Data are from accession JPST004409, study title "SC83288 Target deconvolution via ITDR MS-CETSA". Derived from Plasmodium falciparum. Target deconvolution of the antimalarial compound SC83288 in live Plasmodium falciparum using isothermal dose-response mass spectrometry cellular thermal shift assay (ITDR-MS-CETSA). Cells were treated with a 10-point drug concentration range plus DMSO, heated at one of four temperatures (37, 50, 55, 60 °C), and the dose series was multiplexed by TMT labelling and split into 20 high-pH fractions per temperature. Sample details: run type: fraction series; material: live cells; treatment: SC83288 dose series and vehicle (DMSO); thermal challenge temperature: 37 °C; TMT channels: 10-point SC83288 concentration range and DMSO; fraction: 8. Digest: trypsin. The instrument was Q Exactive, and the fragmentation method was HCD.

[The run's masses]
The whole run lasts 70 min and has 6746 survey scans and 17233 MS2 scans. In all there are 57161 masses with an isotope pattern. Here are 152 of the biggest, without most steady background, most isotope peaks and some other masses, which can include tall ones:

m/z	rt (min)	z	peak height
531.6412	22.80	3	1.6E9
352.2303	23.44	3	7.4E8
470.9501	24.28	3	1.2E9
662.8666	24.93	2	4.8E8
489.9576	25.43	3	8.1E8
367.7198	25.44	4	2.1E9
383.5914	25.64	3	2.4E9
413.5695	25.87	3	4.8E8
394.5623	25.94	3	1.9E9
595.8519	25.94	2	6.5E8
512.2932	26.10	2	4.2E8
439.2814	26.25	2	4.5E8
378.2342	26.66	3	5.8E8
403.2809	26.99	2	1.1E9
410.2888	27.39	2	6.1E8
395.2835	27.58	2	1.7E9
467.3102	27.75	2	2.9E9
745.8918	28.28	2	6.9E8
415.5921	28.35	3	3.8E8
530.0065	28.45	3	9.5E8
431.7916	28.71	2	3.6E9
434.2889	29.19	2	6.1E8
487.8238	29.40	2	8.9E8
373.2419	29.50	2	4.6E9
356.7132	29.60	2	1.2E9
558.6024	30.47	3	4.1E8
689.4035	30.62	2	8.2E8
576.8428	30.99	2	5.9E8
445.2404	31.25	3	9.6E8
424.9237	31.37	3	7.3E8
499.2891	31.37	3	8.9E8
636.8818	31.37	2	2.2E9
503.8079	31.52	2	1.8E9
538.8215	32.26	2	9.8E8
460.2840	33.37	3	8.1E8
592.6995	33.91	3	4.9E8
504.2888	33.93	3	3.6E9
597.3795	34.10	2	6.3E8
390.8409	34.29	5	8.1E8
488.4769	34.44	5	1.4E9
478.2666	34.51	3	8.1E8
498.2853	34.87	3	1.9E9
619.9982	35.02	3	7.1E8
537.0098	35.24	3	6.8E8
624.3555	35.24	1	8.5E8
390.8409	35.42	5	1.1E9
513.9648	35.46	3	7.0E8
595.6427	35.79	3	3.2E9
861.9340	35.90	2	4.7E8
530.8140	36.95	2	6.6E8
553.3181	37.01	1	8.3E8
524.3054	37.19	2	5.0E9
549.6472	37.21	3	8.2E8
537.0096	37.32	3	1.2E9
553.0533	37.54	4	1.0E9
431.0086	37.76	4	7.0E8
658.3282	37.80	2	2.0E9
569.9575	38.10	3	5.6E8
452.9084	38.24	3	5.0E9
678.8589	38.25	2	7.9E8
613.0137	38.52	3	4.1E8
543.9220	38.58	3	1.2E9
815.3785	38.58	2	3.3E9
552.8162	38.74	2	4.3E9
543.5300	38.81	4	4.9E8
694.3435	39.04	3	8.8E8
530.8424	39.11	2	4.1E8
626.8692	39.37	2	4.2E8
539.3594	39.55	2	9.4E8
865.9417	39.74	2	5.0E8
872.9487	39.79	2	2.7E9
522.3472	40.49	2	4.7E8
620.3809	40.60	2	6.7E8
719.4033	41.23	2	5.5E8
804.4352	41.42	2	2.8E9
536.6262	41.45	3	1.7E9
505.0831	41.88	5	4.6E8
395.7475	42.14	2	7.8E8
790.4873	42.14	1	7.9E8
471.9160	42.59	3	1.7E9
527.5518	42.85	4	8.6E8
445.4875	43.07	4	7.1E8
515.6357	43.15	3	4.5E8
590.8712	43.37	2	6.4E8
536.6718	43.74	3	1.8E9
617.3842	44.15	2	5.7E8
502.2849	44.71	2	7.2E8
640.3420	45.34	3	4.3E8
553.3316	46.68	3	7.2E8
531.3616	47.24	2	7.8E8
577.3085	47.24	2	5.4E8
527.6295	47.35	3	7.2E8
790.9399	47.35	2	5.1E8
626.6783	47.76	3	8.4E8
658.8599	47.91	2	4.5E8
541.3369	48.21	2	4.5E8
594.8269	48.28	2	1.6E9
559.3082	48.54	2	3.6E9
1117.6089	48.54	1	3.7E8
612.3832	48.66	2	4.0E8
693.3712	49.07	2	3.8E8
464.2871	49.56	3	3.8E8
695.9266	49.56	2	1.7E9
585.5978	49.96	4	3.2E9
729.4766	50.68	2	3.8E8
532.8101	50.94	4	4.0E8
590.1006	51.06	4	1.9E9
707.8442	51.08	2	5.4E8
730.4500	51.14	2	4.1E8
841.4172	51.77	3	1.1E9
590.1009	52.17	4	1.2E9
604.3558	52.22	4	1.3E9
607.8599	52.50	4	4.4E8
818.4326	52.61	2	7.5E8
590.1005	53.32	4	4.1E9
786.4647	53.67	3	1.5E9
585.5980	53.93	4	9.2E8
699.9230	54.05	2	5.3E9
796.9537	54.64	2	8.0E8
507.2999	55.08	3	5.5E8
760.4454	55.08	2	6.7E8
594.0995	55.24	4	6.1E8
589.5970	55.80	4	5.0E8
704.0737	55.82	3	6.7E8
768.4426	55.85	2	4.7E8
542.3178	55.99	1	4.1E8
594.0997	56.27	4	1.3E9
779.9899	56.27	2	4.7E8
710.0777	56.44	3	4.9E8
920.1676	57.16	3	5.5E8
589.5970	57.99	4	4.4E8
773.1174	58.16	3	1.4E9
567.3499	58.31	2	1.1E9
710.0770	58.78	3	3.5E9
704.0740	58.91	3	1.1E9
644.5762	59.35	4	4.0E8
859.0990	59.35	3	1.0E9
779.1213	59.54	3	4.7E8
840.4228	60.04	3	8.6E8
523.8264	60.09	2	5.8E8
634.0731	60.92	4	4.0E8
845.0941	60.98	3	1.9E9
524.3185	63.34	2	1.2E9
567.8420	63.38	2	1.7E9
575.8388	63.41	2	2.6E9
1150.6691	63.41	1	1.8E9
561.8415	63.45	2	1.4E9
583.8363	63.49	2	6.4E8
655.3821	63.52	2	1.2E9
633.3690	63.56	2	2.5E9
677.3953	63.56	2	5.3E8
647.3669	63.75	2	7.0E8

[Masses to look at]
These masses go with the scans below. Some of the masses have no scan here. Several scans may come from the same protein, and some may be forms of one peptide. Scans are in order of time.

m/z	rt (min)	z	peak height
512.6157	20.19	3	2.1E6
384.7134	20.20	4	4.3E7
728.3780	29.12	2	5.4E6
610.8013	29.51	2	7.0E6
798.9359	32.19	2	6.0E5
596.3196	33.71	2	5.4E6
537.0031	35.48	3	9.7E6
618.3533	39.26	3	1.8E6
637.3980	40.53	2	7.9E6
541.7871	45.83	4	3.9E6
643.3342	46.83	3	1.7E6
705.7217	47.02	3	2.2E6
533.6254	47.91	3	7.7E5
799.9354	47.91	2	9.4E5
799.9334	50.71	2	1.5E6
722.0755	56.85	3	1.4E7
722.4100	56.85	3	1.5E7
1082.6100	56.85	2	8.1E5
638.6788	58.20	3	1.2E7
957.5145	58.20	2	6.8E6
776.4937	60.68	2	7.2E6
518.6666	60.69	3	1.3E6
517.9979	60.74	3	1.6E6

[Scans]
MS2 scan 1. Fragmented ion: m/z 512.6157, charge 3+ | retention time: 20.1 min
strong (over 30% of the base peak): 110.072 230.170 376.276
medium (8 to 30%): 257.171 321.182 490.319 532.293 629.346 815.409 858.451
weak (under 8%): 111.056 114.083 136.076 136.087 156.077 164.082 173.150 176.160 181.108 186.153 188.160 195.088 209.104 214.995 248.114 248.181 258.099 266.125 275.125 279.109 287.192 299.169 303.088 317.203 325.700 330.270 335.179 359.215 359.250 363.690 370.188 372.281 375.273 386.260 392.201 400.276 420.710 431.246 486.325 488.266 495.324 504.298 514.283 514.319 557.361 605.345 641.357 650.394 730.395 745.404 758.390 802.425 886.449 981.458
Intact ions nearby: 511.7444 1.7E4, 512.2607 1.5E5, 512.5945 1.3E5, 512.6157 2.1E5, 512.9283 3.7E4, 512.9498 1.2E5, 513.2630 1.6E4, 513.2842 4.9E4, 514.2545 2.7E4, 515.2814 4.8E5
Proposed peptide: [TMT6plex]-GLNDEGAHHK[TMT6plex] 0.99
Source protein: Glideosome-associated connector (PF3D7_1361800, A0A5K1K8J3)
Matched peaks: Imm-H = 110.072, internal AH-CO = 181.108, internal AH = 209.104, tag ion = 230.170, y2++ = 257.171, internal GAH = 266.125, internal HH = 275.125, b1 = 287.192, y3++ = 325.700, y1-NH3 = 359.250, a2 = 372.281, y1 = 376.276, b2 = 400.276, a3 = 486.325, y2-H2O = 495.324, b3 = 514.319, b4 = 629.346, y3 = 650.394, a5 = 730.395, b5 = 758.390, b6 = 815.409, a7 = 858.451, b7 = 886.449

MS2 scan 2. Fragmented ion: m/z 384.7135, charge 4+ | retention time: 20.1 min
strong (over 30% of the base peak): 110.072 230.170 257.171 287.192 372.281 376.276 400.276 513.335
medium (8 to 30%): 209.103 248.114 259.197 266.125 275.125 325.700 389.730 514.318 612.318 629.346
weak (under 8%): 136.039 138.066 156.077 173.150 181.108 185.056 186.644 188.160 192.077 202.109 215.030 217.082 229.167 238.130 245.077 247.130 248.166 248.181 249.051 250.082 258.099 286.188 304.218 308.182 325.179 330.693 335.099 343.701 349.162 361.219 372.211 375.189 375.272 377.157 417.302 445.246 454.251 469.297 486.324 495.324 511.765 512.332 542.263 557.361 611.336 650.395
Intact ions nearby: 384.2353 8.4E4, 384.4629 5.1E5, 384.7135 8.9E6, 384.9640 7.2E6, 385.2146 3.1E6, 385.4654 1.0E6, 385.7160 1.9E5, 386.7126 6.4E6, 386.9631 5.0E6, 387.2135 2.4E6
The same neutral mass as scan 1, at another charge and at about the same time. The peaks in common include scan 1's b1, b2, b3, b4, y1, y2++, y3 and y3++.
Proposed peptide: [TMT6plex]-GLNDEGAHHK[TMT6plex] 0.99
Source protein: Glideosome-associated connector (PF3D7_1361800, A0A5K1K8J3)
Matched peaks: Imm-H = 110.072, internal AH-CO = 181.108, internal AH = 209.103, internal DE-CO = 217.082, tag ion = 230.170, internal DE = 245.077, internal HH-CO = 247.130, y2++ = 257.171, a1 = 259.197, internal GAH = 266.125, internal HH = 275.125, b1 = 287.192, y3++ = 325.700, y4++ = 361.219, a2 = 372.281, y1 = 376.276, y5++ = 389.730, b2 = 400.276, y6-H2O++ = 445.246, y6++ = 454.251, a3 = 486.324, y2-H2O = 495.324, y7++ = 511.765, y2 = 513.335, b3 = 514.318, b4-H2O = 611.336, b4-NH3 = 612.318, b4 = 629.346, y3 = 650.395

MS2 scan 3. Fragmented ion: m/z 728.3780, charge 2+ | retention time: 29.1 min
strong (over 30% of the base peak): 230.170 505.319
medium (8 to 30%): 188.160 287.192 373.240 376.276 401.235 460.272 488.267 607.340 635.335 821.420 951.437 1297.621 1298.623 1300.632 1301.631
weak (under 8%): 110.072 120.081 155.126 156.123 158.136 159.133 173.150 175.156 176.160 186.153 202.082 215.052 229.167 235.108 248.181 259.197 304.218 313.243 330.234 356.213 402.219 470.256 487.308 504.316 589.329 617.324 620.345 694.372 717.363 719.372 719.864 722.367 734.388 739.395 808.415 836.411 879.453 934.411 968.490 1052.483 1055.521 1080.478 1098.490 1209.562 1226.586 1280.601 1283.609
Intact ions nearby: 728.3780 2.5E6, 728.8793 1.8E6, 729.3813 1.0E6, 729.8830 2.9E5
Proposed peptide: [TMT6plex]-GNSFSNDEK[TMT6plex] 0.99
Source protein: Deubiquitinating enzyme MINDY-3/4 conserved domain-containing protein (PF3D7_0630600, C6KTE1)
Matched peaks: Imm-F = 120.081, internal NS = 202.082, tag ion = 230.170, internal SF = 235.108, a1 = 259.197, b1 = 287.192, a2 = 373.240, y1 = 376.276, b2 = 401.235, a3 = 460.272, b3-H2O = 470.256, y2-H2O = 487.308, b3 = 488.267, y2 = 505.319, a4 = 607.340, b4-H2O = 617.324, y3 = 620.345, b4 = 635.335, a5 = 694.372, y4-NH3 = 717.363, p-H2O++ = 719.372, p-NH3++ = 719.864, b5 = 722.367, y4 = 734.388, a6 = 808.415, y5 = 821.420, b6 = 836.411, b7-NH3 = 934.411, b7 = 951.437, y6 = 968.490, a8 = 1052.483, y7 = 1055.521, b8 = 1080.478

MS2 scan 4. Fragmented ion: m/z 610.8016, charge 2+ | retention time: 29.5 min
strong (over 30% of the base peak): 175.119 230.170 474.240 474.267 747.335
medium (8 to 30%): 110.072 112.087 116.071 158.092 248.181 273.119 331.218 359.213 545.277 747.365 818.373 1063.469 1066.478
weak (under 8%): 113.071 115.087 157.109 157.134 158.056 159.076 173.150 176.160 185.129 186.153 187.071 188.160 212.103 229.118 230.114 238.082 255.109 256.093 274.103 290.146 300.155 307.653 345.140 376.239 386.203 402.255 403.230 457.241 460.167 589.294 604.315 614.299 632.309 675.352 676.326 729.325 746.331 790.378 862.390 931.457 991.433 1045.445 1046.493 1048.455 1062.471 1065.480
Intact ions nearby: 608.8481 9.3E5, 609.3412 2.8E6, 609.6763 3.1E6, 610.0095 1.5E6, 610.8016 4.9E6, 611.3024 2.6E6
Proposed peptide: [TMT6plex]-EN[Deamidated]ASDALDR 0.99
Source protein: Glideosome-associated connector (PF3D7_1361800, A0A5K1K8J3)
Matched peaks: Imm-R-NH3 = 112.087, y1-H2O = 157.109, internal AL-CO = 157.134, y1-NH3 = 158.092, internal AS = 159.076, y1 = 175.119, internal AL = 185.129, internal N[Deamidated]A = 187.071, internal LD = 229.118, tag ion = 230.170, internal N[Deamidated]AS-H2O = 256.093, y2-NH3 = 273.119, internal N[Deamidated]AS = 274.103, y2 = 290.146, internal DAL = 300.155, a1 = 331.218, internal ASDA = 345.140, b1 = 359.213, y3-NH3 = 386.203, y3 = 403.230, y4-NH3 = 457.241, b2 = 474.240, y4 = 474.267, b3 = 545.277, y5 = 589.294, a4 = 604.315, b4-H2O = 614.299, b4 = 632.309, y6 = 676.326, b5-H2O = 729.325, b5 = 747.335, y7 = 747.365, a6 = 790.378, b6 = 818.373, y8 = 862.390, b7 = 931.457, b8 = 1046.493

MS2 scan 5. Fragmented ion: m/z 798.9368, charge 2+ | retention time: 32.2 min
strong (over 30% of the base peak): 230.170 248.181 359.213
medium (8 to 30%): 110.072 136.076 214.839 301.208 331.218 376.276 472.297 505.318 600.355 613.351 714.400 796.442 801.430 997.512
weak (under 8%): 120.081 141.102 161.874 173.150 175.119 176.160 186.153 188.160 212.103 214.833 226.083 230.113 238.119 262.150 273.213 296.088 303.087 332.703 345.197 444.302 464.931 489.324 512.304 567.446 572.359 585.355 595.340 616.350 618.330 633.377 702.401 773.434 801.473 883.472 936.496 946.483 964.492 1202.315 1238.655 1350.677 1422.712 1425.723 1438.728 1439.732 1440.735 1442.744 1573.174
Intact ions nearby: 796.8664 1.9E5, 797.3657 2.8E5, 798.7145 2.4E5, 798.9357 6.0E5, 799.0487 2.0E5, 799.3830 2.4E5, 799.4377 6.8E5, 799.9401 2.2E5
Proposed peptide: [TMT6plex]-ELQNSYQEK[TMT6plex] 0.99
Source protein: Nuclear segregation protein (PF3D7_0617200, C6KT13)
Matched peaks: Imm-Y = 136.076, tag ion = 230.170, a1 = 331.218, b1 = 359.213, y1 = 376.276, a2 = 444.302, b2 = 472.297, y2 = 505.318, a3 = 572.359, b3 = 600.355, y3-NH3 = 616.350, y3 = 633.377, b4 = 714.400, a5 = 773.434, y4 = 796.442, b5 = 801.430, y5 = 883.472, a6 = 936.496, b6-H2O = 946.483, b6 = 964.492, y6 = 997.512, y8 = 1238.655

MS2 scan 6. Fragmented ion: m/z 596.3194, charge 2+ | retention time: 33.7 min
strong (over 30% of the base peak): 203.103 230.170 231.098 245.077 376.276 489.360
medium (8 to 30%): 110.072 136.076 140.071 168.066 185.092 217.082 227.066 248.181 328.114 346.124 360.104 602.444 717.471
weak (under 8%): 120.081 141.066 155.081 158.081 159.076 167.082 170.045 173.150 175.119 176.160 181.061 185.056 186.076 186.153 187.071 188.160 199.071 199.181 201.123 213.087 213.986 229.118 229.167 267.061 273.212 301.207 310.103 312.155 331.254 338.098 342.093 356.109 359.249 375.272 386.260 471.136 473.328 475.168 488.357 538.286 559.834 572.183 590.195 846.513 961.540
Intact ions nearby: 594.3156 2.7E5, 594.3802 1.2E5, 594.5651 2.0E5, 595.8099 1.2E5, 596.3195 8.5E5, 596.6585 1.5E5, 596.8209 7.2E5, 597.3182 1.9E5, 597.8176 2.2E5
Proposed peptide: TEDEDIIK[TMT6plex] 0.99
Source protein: Glideosome-associated connector (PF3D7_1361800, A0A5K1K8J3)
Matched peaks: internal DI-CO = 201.123, a2 = 203.103, b2-H2O = 213.087, internal ED-CO = 217.082, internal ED-H2O = 227.066, internal DI = 229.118, tag ion = 230.170, b2 = 231.098, internal ED = 245.077, b3-H2O = 328.114, internal DED-H2O = 342.093, b3 = 346.124, y1-NH3 = 359.249, internal DED = 360.104, y1 = 376.276, b4 = 475.168, y2 = 489.360, b5-H2O = 572.183, b5 = 590.195, y3 = 602.444, y4 = 717.471, y5 = 846.513, y6 = 961.540

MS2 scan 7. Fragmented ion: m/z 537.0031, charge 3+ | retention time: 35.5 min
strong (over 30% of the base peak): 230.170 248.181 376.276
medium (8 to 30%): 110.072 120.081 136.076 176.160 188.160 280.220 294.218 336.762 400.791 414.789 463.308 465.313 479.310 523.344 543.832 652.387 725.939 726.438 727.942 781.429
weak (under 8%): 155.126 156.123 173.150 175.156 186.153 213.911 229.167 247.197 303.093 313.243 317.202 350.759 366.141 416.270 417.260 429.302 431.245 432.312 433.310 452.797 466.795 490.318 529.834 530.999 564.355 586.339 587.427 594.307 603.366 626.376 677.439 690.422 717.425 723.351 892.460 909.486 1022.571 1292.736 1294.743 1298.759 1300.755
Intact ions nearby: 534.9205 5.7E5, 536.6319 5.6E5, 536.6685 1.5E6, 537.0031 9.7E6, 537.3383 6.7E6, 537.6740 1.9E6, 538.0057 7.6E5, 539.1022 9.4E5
Proposed peptide: [TMT6plex]-K[TMT6plex]LQEEFK[TMT6plex] 0.99
Source protein: Nuclear segregation protein (PF3D7_0617200, C6KT13)
Matched peaks: Imm-F = 120.081, tag ion = 230.170, b1++ = 294.218, b2++ = 350.759, y1 = 376.276, b3++ = 414.789, b4++ = 479.310, y2 = 523.344, p-H2O+++ = 530.999, b5++ = 543.832, b1 = 587.427, y3 = 652.387, y4 = 781.429, y5-NH3 = 892.460, y5 = 909.486, y6 = 1022.571

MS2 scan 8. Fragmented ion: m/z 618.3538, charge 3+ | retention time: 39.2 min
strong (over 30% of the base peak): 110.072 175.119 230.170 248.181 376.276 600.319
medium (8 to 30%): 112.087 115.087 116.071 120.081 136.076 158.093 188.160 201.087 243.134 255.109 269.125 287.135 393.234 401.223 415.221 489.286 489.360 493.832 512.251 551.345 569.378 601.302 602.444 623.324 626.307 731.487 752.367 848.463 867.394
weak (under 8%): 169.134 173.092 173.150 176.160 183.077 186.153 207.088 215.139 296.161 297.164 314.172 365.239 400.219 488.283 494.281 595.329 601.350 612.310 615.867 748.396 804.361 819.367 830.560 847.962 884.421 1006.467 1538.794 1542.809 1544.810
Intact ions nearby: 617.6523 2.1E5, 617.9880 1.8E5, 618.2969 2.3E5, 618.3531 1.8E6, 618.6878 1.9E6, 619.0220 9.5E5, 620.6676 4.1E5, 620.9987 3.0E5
Proposed peptide: [TMT6plex]-YTEEN[Deamidated]RVEIIK[TMT6plex] 0.99
Source protein: Glideosome-associated connector (PF3D7_1361800, A0A5K1K8J3)
Matched peaks: Imm-R-NH3 = 112.087, Imm-Y = 136.076, tag ion = 230.170, a1 = 365.239, y1 = 376.276, b1 = 393.234, y2 = 489.360, y6++ = 493.832, b2 = 494.281, b6++ = 512.251, y7++ = 551.345, a3 = 595.329, y3 = 602.444, y8++ = 615.867, b3 = 623.324, b8++ = 626.307, y4 = 731.487, b4 = 752.367, y5 = 830.560, b5 = 867.394, b6-NH3 = 1006.467

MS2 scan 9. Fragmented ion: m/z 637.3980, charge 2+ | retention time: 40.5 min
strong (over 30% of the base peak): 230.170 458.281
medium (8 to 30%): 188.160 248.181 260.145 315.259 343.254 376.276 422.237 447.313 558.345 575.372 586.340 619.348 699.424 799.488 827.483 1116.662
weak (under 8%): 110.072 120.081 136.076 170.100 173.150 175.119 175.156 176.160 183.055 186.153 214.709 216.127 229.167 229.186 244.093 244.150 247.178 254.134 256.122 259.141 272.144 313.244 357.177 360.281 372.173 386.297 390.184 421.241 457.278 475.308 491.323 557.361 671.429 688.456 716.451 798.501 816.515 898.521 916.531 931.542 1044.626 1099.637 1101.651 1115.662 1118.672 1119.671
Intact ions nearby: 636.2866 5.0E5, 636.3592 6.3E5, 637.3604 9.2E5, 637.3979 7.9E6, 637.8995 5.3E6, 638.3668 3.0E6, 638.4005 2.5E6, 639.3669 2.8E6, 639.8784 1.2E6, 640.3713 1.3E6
Proposed peptide: [TMT6plex]-LN[Deamidated]QLQAK[TMT6plex] 0.99
Source protein: Nuclear segregation protein (PF3D7_0617200, C6KT13)
Matched peaks: tag ion = 230.170, a1 = 315.259, b1 = 343.254, internal N[Deamidated]QL = 357.177, y1 = 376.276, y2 = 447.313, b2 = 458.281, y3-H2O = 557.361, a3 = 558.345, y3 = 575.372, b3 = 586.340, y4-NH3 = 671.429, y4 = 688.456, b4 = 699.424, y5-NH3 = 799.488, y5 = 816.515, b5 = 827.483, b6 = 898.521, y6 = 931.542

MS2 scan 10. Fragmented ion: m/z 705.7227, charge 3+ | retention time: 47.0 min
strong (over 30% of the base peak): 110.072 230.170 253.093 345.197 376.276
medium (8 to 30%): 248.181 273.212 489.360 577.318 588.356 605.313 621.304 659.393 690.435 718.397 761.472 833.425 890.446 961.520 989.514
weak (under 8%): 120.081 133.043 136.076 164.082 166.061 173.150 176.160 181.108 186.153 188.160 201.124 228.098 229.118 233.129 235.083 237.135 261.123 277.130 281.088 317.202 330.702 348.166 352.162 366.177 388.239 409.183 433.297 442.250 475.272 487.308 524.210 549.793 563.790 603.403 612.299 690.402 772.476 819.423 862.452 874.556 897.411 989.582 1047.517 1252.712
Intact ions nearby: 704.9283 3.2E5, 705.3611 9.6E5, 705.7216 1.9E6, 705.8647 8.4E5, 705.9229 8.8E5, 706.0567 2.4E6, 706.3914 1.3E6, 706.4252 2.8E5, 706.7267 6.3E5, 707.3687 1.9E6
Proposed peptide: [TMT6plex]-DPYIN[Deamidated]GVHDLASNIK[TMT6plex] 0.99
Source protein: Glideosome-associated connector (PF3D7_1361800, A0A5K1K8J3)
Matched peaks: Imm-H = 110.072, Imm-Y = 136.076, internal IN[Deamidated]-CO = 201.124, internal IN[Deamidated] = 229.118, tag ion = 230.170, internal PY-CO = 233.129, internal VH = 237.135, internal HD = 253.093, internal PY = 261.123, a1 = 317.202, b1 = 345.197, internal VHD = 352.162, internal HDL = 366.177, y1 = 376.276, internal N[Deamidated]GVH = 409.183, b2 = 442.250, y2 = 489.360, b8++ = 563.790, a3 = 577.318, y3 = 603.403, b3 = 605.313, b9-H2O++ = 612.299, b9++ = 621.304, a4 = 690.402, y4 = 690.435, b4 = 718.397, y5 = 761.472, b5 = 833.425, a6 = 862.452, y6 = 874.556, b6 = 890.446, a7 = 961.520, b7 = 989.514, y7 = 989.582

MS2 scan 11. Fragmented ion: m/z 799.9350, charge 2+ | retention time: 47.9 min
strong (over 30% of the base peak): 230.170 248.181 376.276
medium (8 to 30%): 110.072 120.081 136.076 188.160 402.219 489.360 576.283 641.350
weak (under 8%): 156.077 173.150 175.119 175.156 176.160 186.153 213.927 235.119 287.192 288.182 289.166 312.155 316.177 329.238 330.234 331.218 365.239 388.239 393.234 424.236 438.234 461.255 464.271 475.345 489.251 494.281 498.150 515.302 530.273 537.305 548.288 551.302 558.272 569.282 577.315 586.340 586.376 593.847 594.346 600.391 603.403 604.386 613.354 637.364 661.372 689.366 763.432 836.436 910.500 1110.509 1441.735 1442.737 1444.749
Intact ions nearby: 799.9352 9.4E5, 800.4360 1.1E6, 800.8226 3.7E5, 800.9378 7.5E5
Proposed peptide: [TMT6plex]-GN[Deamidated]SSIFC[Carbamidomethyl]NLK[TMT6plex] 0.99
Source protein: Glideosome-associated connector (PF3D7_1361800, A0A5K1K8J3)
Matched peaks: Imm-F = 120.081, tag ion = 230.170, b1 = 287.192, y1 = 376.276, b2 = 402.219, a3 = 461.255, b3 = 489.251, y2 = 489.360, a4 = 548.288, b4-H2O = 558.272, b4 = 576.283, y3-NH3 = 586.376, y3 = 603.403, a5 = 661.372, b5 = 689.366, y4 = 763.432, b6 = 836.436, y5 = 910.500, b8 = 1110.509

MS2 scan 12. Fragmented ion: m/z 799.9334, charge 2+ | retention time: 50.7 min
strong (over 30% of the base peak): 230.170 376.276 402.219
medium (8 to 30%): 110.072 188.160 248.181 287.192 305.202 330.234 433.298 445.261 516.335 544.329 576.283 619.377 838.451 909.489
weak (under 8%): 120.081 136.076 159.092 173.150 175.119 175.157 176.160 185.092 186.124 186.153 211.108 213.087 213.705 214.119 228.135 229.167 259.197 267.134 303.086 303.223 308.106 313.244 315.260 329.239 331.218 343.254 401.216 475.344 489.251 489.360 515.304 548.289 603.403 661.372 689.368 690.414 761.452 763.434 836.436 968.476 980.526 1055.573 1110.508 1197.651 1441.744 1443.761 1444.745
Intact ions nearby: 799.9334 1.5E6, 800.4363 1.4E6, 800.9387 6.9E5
The same precursor as scan 11, but 3 min later. Shared peaks include scan 11's b4, b5, b6, b8, y1, y2, y3 and y4.
Proposed peptide: [TMT6plex]-GN[Deamidated]SSIFC[Carbamidomethyl]NLK[TMT6plex] 0.99
Source protein: Glideosome-associated connector (PF3D7_1361800, A0A5K1K8J3)
Matched peaks: Imm-F = 120.081, tag ion = 230.170, a1 = 259.197, b1 = 287.192, y1 = 376.276, b2 = 402.219, b3 = 489.251, y2 = 489.360, a4 = 548.289, b4 = 576.283, y3 = 603.403, a5 = 661.372, b5 = 689.368, y4 = 763.434, b6 = 836.436, b8 = 1110.508, y8 = 1197.651

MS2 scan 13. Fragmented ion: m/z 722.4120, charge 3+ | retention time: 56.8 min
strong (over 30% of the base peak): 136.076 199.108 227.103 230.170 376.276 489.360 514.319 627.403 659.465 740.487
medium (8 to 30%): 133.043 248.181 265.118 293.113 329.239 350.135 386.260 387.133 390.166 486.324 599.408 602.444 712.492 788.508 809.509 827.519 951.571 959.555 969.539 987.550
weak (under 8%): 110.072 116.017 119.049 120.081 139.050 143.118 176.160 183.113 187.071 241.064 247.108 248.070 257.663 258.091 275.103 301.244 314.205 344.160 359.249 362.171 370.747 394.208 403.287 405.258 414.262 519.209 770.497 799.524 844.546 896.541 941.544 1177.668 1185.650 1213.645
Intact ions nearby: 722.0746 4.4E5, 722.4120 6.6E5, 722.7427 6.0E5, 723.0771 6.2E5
Proposed peptide: [TMT6plex]-VGQLISC[Carbamidomethyl]PEYEGLIK[TMT6plex] via the M+1 peak 0.99
Source protein: Glideosome-associated connector (PF3D7_1361800, A0A5K1K8J3)
Matched peaks: Imm-C(cam) = 133.043, Imm-Y = 136.076, internal EG = 187.071, internal PE-CO = 199.108, internal PE = 227.103, tag ion = 230.170, internal SC[Carbamidomethyl] = 248.070, internal C[Carbamidomethyl]P = 258.091, internal EY-CO = 265.118, internal EY-H2O = 275.103, internal EY = 293.113, a1 = 301.244, internal LIS = 314.205, b1 = 329.239, internal YEG = 350.135, y1-NH3 = 359.249, y1 = 376.276, b2 = 386.260, internal C[Carbamidomethyl]PE = 387.133, internal PEY = 390.166, a3 = 486.324, y2 = 489.360, b3 = 514.319, internal PEYE = 519.209, a4 = 599.408, y3 = 602.444, b4 = 627.403, y4 = 659.465, a5 = 712.492, b5 = 740.487, y5-H2O = 770.497, y5 = 788.508, a6 = 799.524, b6-H2O = 809.509, b6 = 827.519, y6 = 951.571, a7 = 959.555, b7-H2O = 969.539, b7 = 987.550, y8 = 1177.668, a9 = 1185.650, b9 = 1213.645

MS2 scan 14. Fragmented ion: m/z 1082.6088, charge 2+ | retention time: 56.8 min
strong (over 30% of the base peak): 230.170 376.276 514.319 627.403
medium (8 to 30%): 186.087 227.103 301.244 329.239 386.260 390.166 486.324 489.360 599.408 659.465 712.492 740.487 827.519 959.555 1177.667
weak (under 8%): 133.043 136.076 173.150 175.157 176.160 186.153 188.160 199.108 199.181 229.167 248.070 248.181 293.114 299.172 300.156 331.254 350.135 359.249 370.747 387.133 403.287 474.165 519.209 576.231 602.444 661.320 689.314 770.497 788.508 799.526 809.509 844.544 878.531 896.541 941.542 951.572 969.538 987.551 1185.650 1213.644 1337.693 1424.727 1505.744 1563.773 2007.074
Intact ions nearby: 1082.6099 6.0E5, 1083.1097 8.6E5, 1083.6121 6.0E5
Proposed peptide: [TMT6plex]-VGQLISC[Carbamidomethyl]PEYEGLIK[TMT6plex] 0.99
Source protein: Glideosome-associated connector (PF3D7_1361800, A0A5K1K8J3)
Matched peaks: Imm-C(cam) = 133.043, Imm-Y = 136.076, internal GQ = 186.087, internal PE-CO = 199.108, internal PE = 227.103, tag ion = 230.170, internal SC[Carbamidomethyl] = 248.070, internal EY = 293.114, internal GQL = 299.172, internal EGL = 300.156, a1 = 301.244, b1 = 329.239, internal YEG = 350.135, y1-NH3 = 359.249, y1 = 376.276, b2 = 386.260, internal C[Carbamidomethyl]PE = 387.133, internal PEY = 390.166, internal SC[Carbamidomethyl]PE = 474.165, a3 = 486.324, y2 = 489.360, b3 = 514.319, internal PEYE = 519.209, internal PEYEG = 576.231, a4 = 599.408, y3 = 602.444, b4 = 627.403, y4 = 659.465, internal PEYEGL = 689.314, a5 = 712.492, b5 = 740.487, y5-H2O = 770.497, y5 = 788.508, a6 = 799.526, b6-H2O = 809.509, b6 = 827.519, y6 = 951.572, a7 = 959.555, b7-H2O = 969.538, b7 = 987.551, y8 = 1177.667, a9 = 1185.650, b9 = 1213.644, y9 = 1337.693, y10 = 1424.727, b11 = 1505.744

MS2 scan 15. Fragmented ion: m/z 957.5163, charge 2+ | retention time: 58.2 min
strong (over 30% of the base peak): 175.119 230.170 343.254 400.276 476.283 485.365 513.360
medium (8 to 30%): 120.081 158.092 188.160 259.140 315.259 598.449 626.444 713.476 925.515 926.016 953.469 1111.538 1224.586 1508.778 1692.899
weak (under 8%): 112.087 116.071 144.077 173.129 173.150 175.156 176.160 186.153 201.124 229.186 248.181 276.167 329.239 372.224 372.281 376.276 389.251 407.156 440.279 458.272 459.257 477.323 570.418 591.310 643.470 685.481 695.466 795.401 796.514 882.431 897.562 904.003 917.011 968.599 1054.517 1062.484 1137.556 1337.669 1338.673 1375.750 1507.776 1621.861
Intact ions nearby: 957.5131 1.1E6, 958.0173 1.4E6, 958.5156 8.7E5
Proposed peptide: [TMT6plex]-LGIISM[Oxidation]TASGFDSLTR 0.99
Source protein: Glideosome-associated connector (PF3D7_1361800, A0A5K1K8J3)
Matched peaks: Imm-R-NH3 = 112.087, Imm-F = 120.081, y1-NH3 = 158.092, internal IS-CO = 173.129, y1 = 175.119, internal IS = 201.124, tag ion = 230.170, y2-NH3 = 259.140, y2 = 276.167, a1 = 315.259, b1 = 343.254, y3-NH3 = 372.224, a2 = 372.281, y3 = 389.251, b2 = 400.276, internal SM[Oxidation]TA = 407.156, y4-H2O = 458.272, y4-NH3 = 459.257, y4 = 476.283, a3 = 485.365, b3 = 513.360, y5 = 591.310, a4 = 598.449, b4 = 626.444, a5 = 685.481, b5-H2O = 695.466, b5 = 713.476, y7 = 795.401, b6-CH4SO = 796.514, y8 = 882.431, b7-CH4SO = 897.562, p-CH4SO++ = 925.515, p-CH4SO++ isotope = 926.016, y9 = 953.469, b8-CH4SO = 968.599, y10 = 1054.517, y11-CH4SO = 1137.556, y12-CH4SO = 1224.586, y13-CH4SO = 1337.669, y13-CH4SO isotope = 1338.673, b13-H2O = 1507.776, b13-H2O isotope = 1508.778

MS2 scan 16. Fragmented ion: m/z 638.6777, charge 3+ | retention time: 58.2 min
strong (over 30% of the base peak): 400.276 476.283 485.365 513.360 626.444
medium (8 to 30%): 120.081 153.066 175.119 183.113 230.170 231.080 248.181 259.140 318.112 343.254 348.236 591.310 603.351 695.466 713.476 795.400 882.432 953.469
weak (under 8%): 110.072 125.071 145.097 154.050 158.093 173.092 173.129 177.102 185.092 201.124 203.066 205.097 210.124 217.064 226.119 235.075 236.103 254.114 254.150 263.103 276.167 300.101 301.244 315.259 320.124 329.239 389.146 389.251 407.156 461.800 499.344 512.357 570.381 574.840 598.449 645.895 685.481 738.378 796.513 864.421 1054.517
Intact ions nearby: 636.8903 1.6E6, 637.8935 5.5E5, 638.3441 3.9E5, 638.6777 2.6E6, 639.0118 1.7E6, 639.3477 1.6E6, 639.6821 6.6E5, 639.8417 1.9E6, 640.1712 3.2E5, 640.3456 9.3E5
Same neutral mass as scan 15, in a different charge state and at about the same time. Recurring here: scan 15's y2, y3, y4, y5, y7, y8, y9 and y10.
Proposed peptide: [TMT6plex]-LGIISM[Oxidation]TASGFDSLTR 0.99
Source protein: Glideosome-associated connector (PF3D7_1361800, A0A5K1K8J3)
Matched peaks: Imm-F = 120.081, internal TA-CO = 145.097, y1-NH3 = 158.093, internal TA = 173.092, internal IS-CO = 173.129, y1 = 175.119, internal GF-CO = 177.102, internal IS-H2O = 183.113, internal IS = 201.124, internal DS = 203.066, internal GF = 205.097, internal SM[Oxidation]-H2O = 217.064, tag ion = 230.170, internal SM[Oxidation] = 235.075, y2-NH3 = 259.140, internal FD = 263.103, y2 = 276.167, a1 = 315.259, internal GFD = 320.124, b1 = 343.254, y3 = 389.251, b2 = 400.276, internal SM[Oxidation]TA = 407.156, y4 = 476.283, a3 = 485.365, b3 = 513.360, y5 = 591.310, a4 = 598.449, b4 = 626.444, a5 = 685.481, b5-H2O = 695.466, b5 = 713.476, y6 = 738.378, y7 = 795.400, b6-CH4SO = 796.513, y8-H2O = 864.421, y8 = 882.432, y9 = 953.469, y10 = 1054.517

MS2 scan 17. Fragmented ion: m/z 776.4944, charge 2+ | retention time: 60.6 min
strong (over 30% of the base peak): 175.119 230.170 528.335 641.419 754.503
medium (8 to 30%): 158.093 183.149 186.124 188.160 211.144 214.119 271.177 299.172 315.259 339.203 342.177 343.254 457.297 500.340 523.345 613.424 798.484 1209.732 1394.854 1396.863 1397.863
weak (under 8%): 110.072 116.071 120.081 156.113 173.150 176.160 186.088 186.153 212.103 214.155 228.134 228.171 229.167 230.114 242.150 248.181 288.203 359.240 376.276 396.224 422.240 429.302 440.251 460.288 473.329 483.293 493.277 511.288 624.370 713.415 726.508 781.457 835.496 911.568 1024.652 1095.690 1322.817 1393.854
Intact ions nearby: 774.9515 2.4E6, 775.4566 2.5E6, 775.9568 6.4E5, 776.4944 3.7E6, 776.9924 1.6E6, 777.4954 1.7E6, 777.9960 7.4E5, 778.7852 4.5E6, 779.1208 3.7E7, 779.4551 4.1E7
Proposed peptide: [TMT6plex]-LNALIPLQTALR 0.99
Source protein: Glideosome-associated connector (PF3D7_1361800, A0A5K1K8J3)
Matched peaks: y1-NH3 = 158.093, y1 = 175.119, internal IP-CO = 183.149, internal NA = 186.088, internal IP = 211.144, internal QT-H2O = 212.103, internal LQ-CO = 214.155, internal QT = 230.114, tag ion = 230.170, internal LQ = 242.150, y2-NH3 = 271.177, y2 = 288.203, internal NAL = 299.172, a1 = 315.259, internal PLQ = 339.203, b1 = 343.254, y3 = 359.240, a2 = 429.302, internal PLQT = 440.251, b2 = 457.297, y4 = 460.288, a3 = 500.340, internal PLQTA = 511.288, b3 = 528.335, a4 = 613.424, internal PLQTAL = 624.370, b4 = 641.419, a5 = 726.508, b5 = 754.503, y7-NH3 = 781.457, y7 = 798.484, y8 = 911.568, y9 = 1024.652, y10 = 1095.690, y11 = 1209.732

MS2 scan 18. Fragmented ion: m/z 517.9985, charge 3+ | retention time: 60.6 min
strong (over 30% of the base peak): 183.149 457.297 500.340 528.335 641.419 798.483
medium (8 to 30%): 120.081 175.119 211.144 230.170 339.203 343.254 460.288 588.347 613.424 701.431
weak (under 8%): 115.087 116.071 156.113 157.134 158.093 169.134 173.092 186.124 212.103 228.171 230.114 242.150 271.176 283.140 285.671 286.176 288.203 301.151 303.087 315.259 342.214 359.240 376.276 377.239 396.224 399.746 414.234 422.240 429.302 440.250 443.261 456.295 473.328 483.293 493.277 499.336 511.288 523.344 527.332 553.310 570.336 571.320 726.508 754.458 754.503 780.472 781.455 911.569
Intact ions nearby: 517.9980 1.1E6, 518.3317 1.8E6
The same neutral mass as scan 17, in a different charge state and at about the same time. Shared peaks include scan 17's b4, b5, y1, y2, y3, y4, y7 and y8.
Proposed peptide: [TMT6plex]-LNALIPLQTALR 0.99
Source protein: Glideosome-associated connector (PF3D7_1361800, A0A5K1K8J3)
Matched peaks: y1-NH3 = 158.093, internal TA = 173.092, y1 = 175.119, internal IP-CO = 183.149, internal IP = 211.144, internal QT-H2O = 212.103, internal QT = 230.114, tag ion = 230.170, internal LQ = 242.150, y2-NH3 = 271.176, internal QTA-H2O = 283.140, y5-H2O++ = 285.671, internal TAL = 286.176, y2 = 288.203, internal QTA = 301.151, a1 = 315.259, internal PLQ = 339.203, y3-NH3 = 342.214, b1 = 343.254, y3 = 359.240, y7++ = 399.746, internal LQTA = 414.234, a2 = 429.302, internal PLQT = 440.250, y4-NH3 = 443.261, b2 = 457.297, y4 = 460.288, a3 = 500.340, internal PLQTA = 511.288, b3 = 528.335, y5-H2O = 570.336, y5-NH3 = 571.320, y5 = 588.347, a4 = 613.424, b4 = 641.419, y6 = 701.431, a5 = 726.508, b5 = 754.503, y7-H2O = 780.472, y7-NH3 = 781.455, y7 = 798.483, y8 = 911.569

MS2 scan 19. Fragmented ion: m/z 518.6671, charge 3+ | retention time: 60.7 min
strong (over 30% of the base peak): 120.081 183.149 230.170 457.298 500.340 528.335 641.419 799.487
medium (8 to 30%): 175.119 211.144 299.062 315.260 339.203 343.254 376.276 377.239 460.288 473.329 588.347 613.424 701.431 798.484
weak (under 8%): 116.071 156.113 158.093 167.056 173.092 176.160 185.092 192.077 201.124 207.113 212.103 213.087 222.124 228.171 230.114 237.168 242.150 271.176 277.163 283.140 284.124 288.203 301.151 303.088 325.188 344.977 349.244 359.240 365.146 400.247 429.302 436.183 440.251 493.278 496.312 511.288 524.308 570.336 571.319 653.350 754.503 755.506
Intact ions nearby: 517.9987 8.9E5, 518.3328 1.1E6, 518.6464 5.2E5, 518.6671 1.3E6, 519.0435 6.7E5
Proposed peptide: [TMT6plex]-LNALIPLQTALR via the M+2 peak 0.99
Source protein: Glideosome-associated connector (PF3D7_1361800, A0A5K1K8J3)
Matched peaks: y1-NH3 = 158.093, internal TA = 173.092, y1 = 175.119, internal IP-CO = 183.149, internal IP = 211.144, internal QT-H2O = 212.103, internal QT = 230.114, tag ion = 230.170, internal LQ = 242.150, y2-NH3 = 271.176, internal QTA-H2O = 283.140, y2 = 288.203, internal QTA = 301.151, a1 = 315.260, internal PLQ = 339.203, b1 = 343.254, y3 = 359.240, a2 = 429.302, internal PLQT = 440.251, b2 = 457.298, y4 = 460.288, a3 = 500.340, internal PLQTA = 511.288, b3 = 528.335, y5-H2O = 570.336, y5-NH3 = 571.319, y5 = 588.347, a4 = 613.424, b4 = 641.419, y6 = 701.431, b5 = 754.503, b5 isotope = 755.506, y7 = 798.484, y7 isotope = 799.487

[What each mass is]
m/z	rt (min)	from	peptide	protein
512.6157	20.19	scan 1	[TMT6plex]-GLNDEGAHHK[TMT6plex]	Glideosome-associated connector (A0A5K1K8J3)
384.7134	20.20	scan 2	[TMT6plex]-GLNDEGAHHK[TMT6plex]	Glideosome-associated connector (A0A5K1K8J3)
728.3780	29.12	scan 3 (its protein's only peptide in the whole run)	[TMT6plex]-GNSFSNDEK[TMT6plex]	Deubiquitinating enzyme MINDY-3/4 conserved domain-containing protein (C6KTE1) (rests on one peptide)
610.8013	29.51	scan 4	[TMT6plex]-EN[Deamidated]ASDALDR	Glideosome-associated connector (A0A5K1K8J3)
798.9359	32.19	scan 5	[TMT6plex]-ELQNSYQEK[TMT6plex]	Nuclear segregation protein (C6KT13)
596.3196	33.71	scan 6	TEDEDIIK[TMT6plex]	Glideosome-associated connector (A0A5K1K8J3)
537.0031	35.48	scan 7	[TMT6plex]-K[TMT6plex]LQEEFK[TMT6plex]	Nuclear segregation protein (C6KT13)
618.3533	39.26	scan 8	[TMT6plex]-YTEEN[Deamidated]RVEIIK[TMT6plex]	Glideosome-associated connector (A0A5K1K8J3)
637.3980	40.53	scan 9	[TMT6plex]-LN[Deamidated]QLQAK[TMT6plex]	Nuclear segregation protein (C6KT13)
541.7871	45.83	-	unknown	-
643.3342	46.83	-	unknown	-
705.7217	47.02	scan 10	[TMT6plex]-DPYIN[Deamidated]GVHDLASNIK[TMT6plex]	Glideosome-associated connector (A0A5K1K8J3)
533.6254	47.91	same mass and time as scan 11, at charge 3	[TMT6plex]-GN[Deamidated]SSIFC[Carbamidomethyl]NLK[TMT6plex]	Glideosome-associated connector (A0A5K1K8J3)
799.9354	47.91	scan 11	[TMT6plex]-GN[Deamidated]SSIFC[Carbamidomethyl]NLK[TMT6plex]	Glideosome-associated connector (A0A5K1K8J3)
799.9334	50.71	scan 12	[TMT6plex]-GN[Deamidated]SSIFC[Carbamidomethyl]NLK[TMT6plex]	Glideosome-associated connector (A0A5K1K8J3)
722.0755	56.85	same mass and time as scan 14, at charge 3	[TMT6plex]-VGQLISC[Carbamidomethyl]PEYEGLIK[TMT6plex]	Glideosome-associated connector (A0A5K1K8J3)
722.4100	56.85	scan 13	[TMT6plex]-VGQLISC[Carbamidomethyl]PEYEGLIK[TMT6plex] via the M+1 peak	Glideosome-associated connector (A0A5K1K8J3)
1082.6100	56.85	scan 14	[TMT6plex]-VGQLISC[Carbamidomethyl]PEYEGLIK[TMT6plex]	Glideosome-associated connector (A0A5K1K8J3)
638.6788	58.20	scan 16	[TMT6plex]-LGIISM[Oxidation]TASGFDSLTR	Glideosome-associated connector (A0A5K1K8J3)
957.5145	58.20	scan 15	[TMT6plex]-LGIISM[Oxidation]TASGFDSLTR	Glideosome-associated connector (A0A5K1K8J3)
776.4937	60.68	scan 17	[TMT6plex]-LNALIPLQTALR	Glideosome-associated connector (A0A5K1K8J3)
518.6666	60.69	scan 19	[TMT6plex]-LNALIPLQTALR via the M+2 peak	Glideosome-associated connector (A0A5K1K8J3)
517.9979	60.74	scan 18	[TMT6plex]-LNALIPLQTALR	Glideosome-associated connector (A0A5K1K8J3)

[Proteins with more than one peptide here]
- Scans 1, 2, 4, 6, 8, 10, 11, 12, 13, 14, 15, 16, 17, 18 and 19: 9 peptides of Glideosome-associated connector (PF3D7_1361800, A0A5K1K8J3). These scans cover residues 51-59, 187-196, 798-809, 1029-1043, 1072-1079, 1506-1516, 1971-1980, 2355-2370 and 2467-2481 of its 2605 residues.
- Scans 5, 7 and 9: 3 peptides of Nuclear segregation protein (PF3D7_0617200, C6KT13). These scans cover residues 199-207, 251-257 and 305-311 of its 446 residues.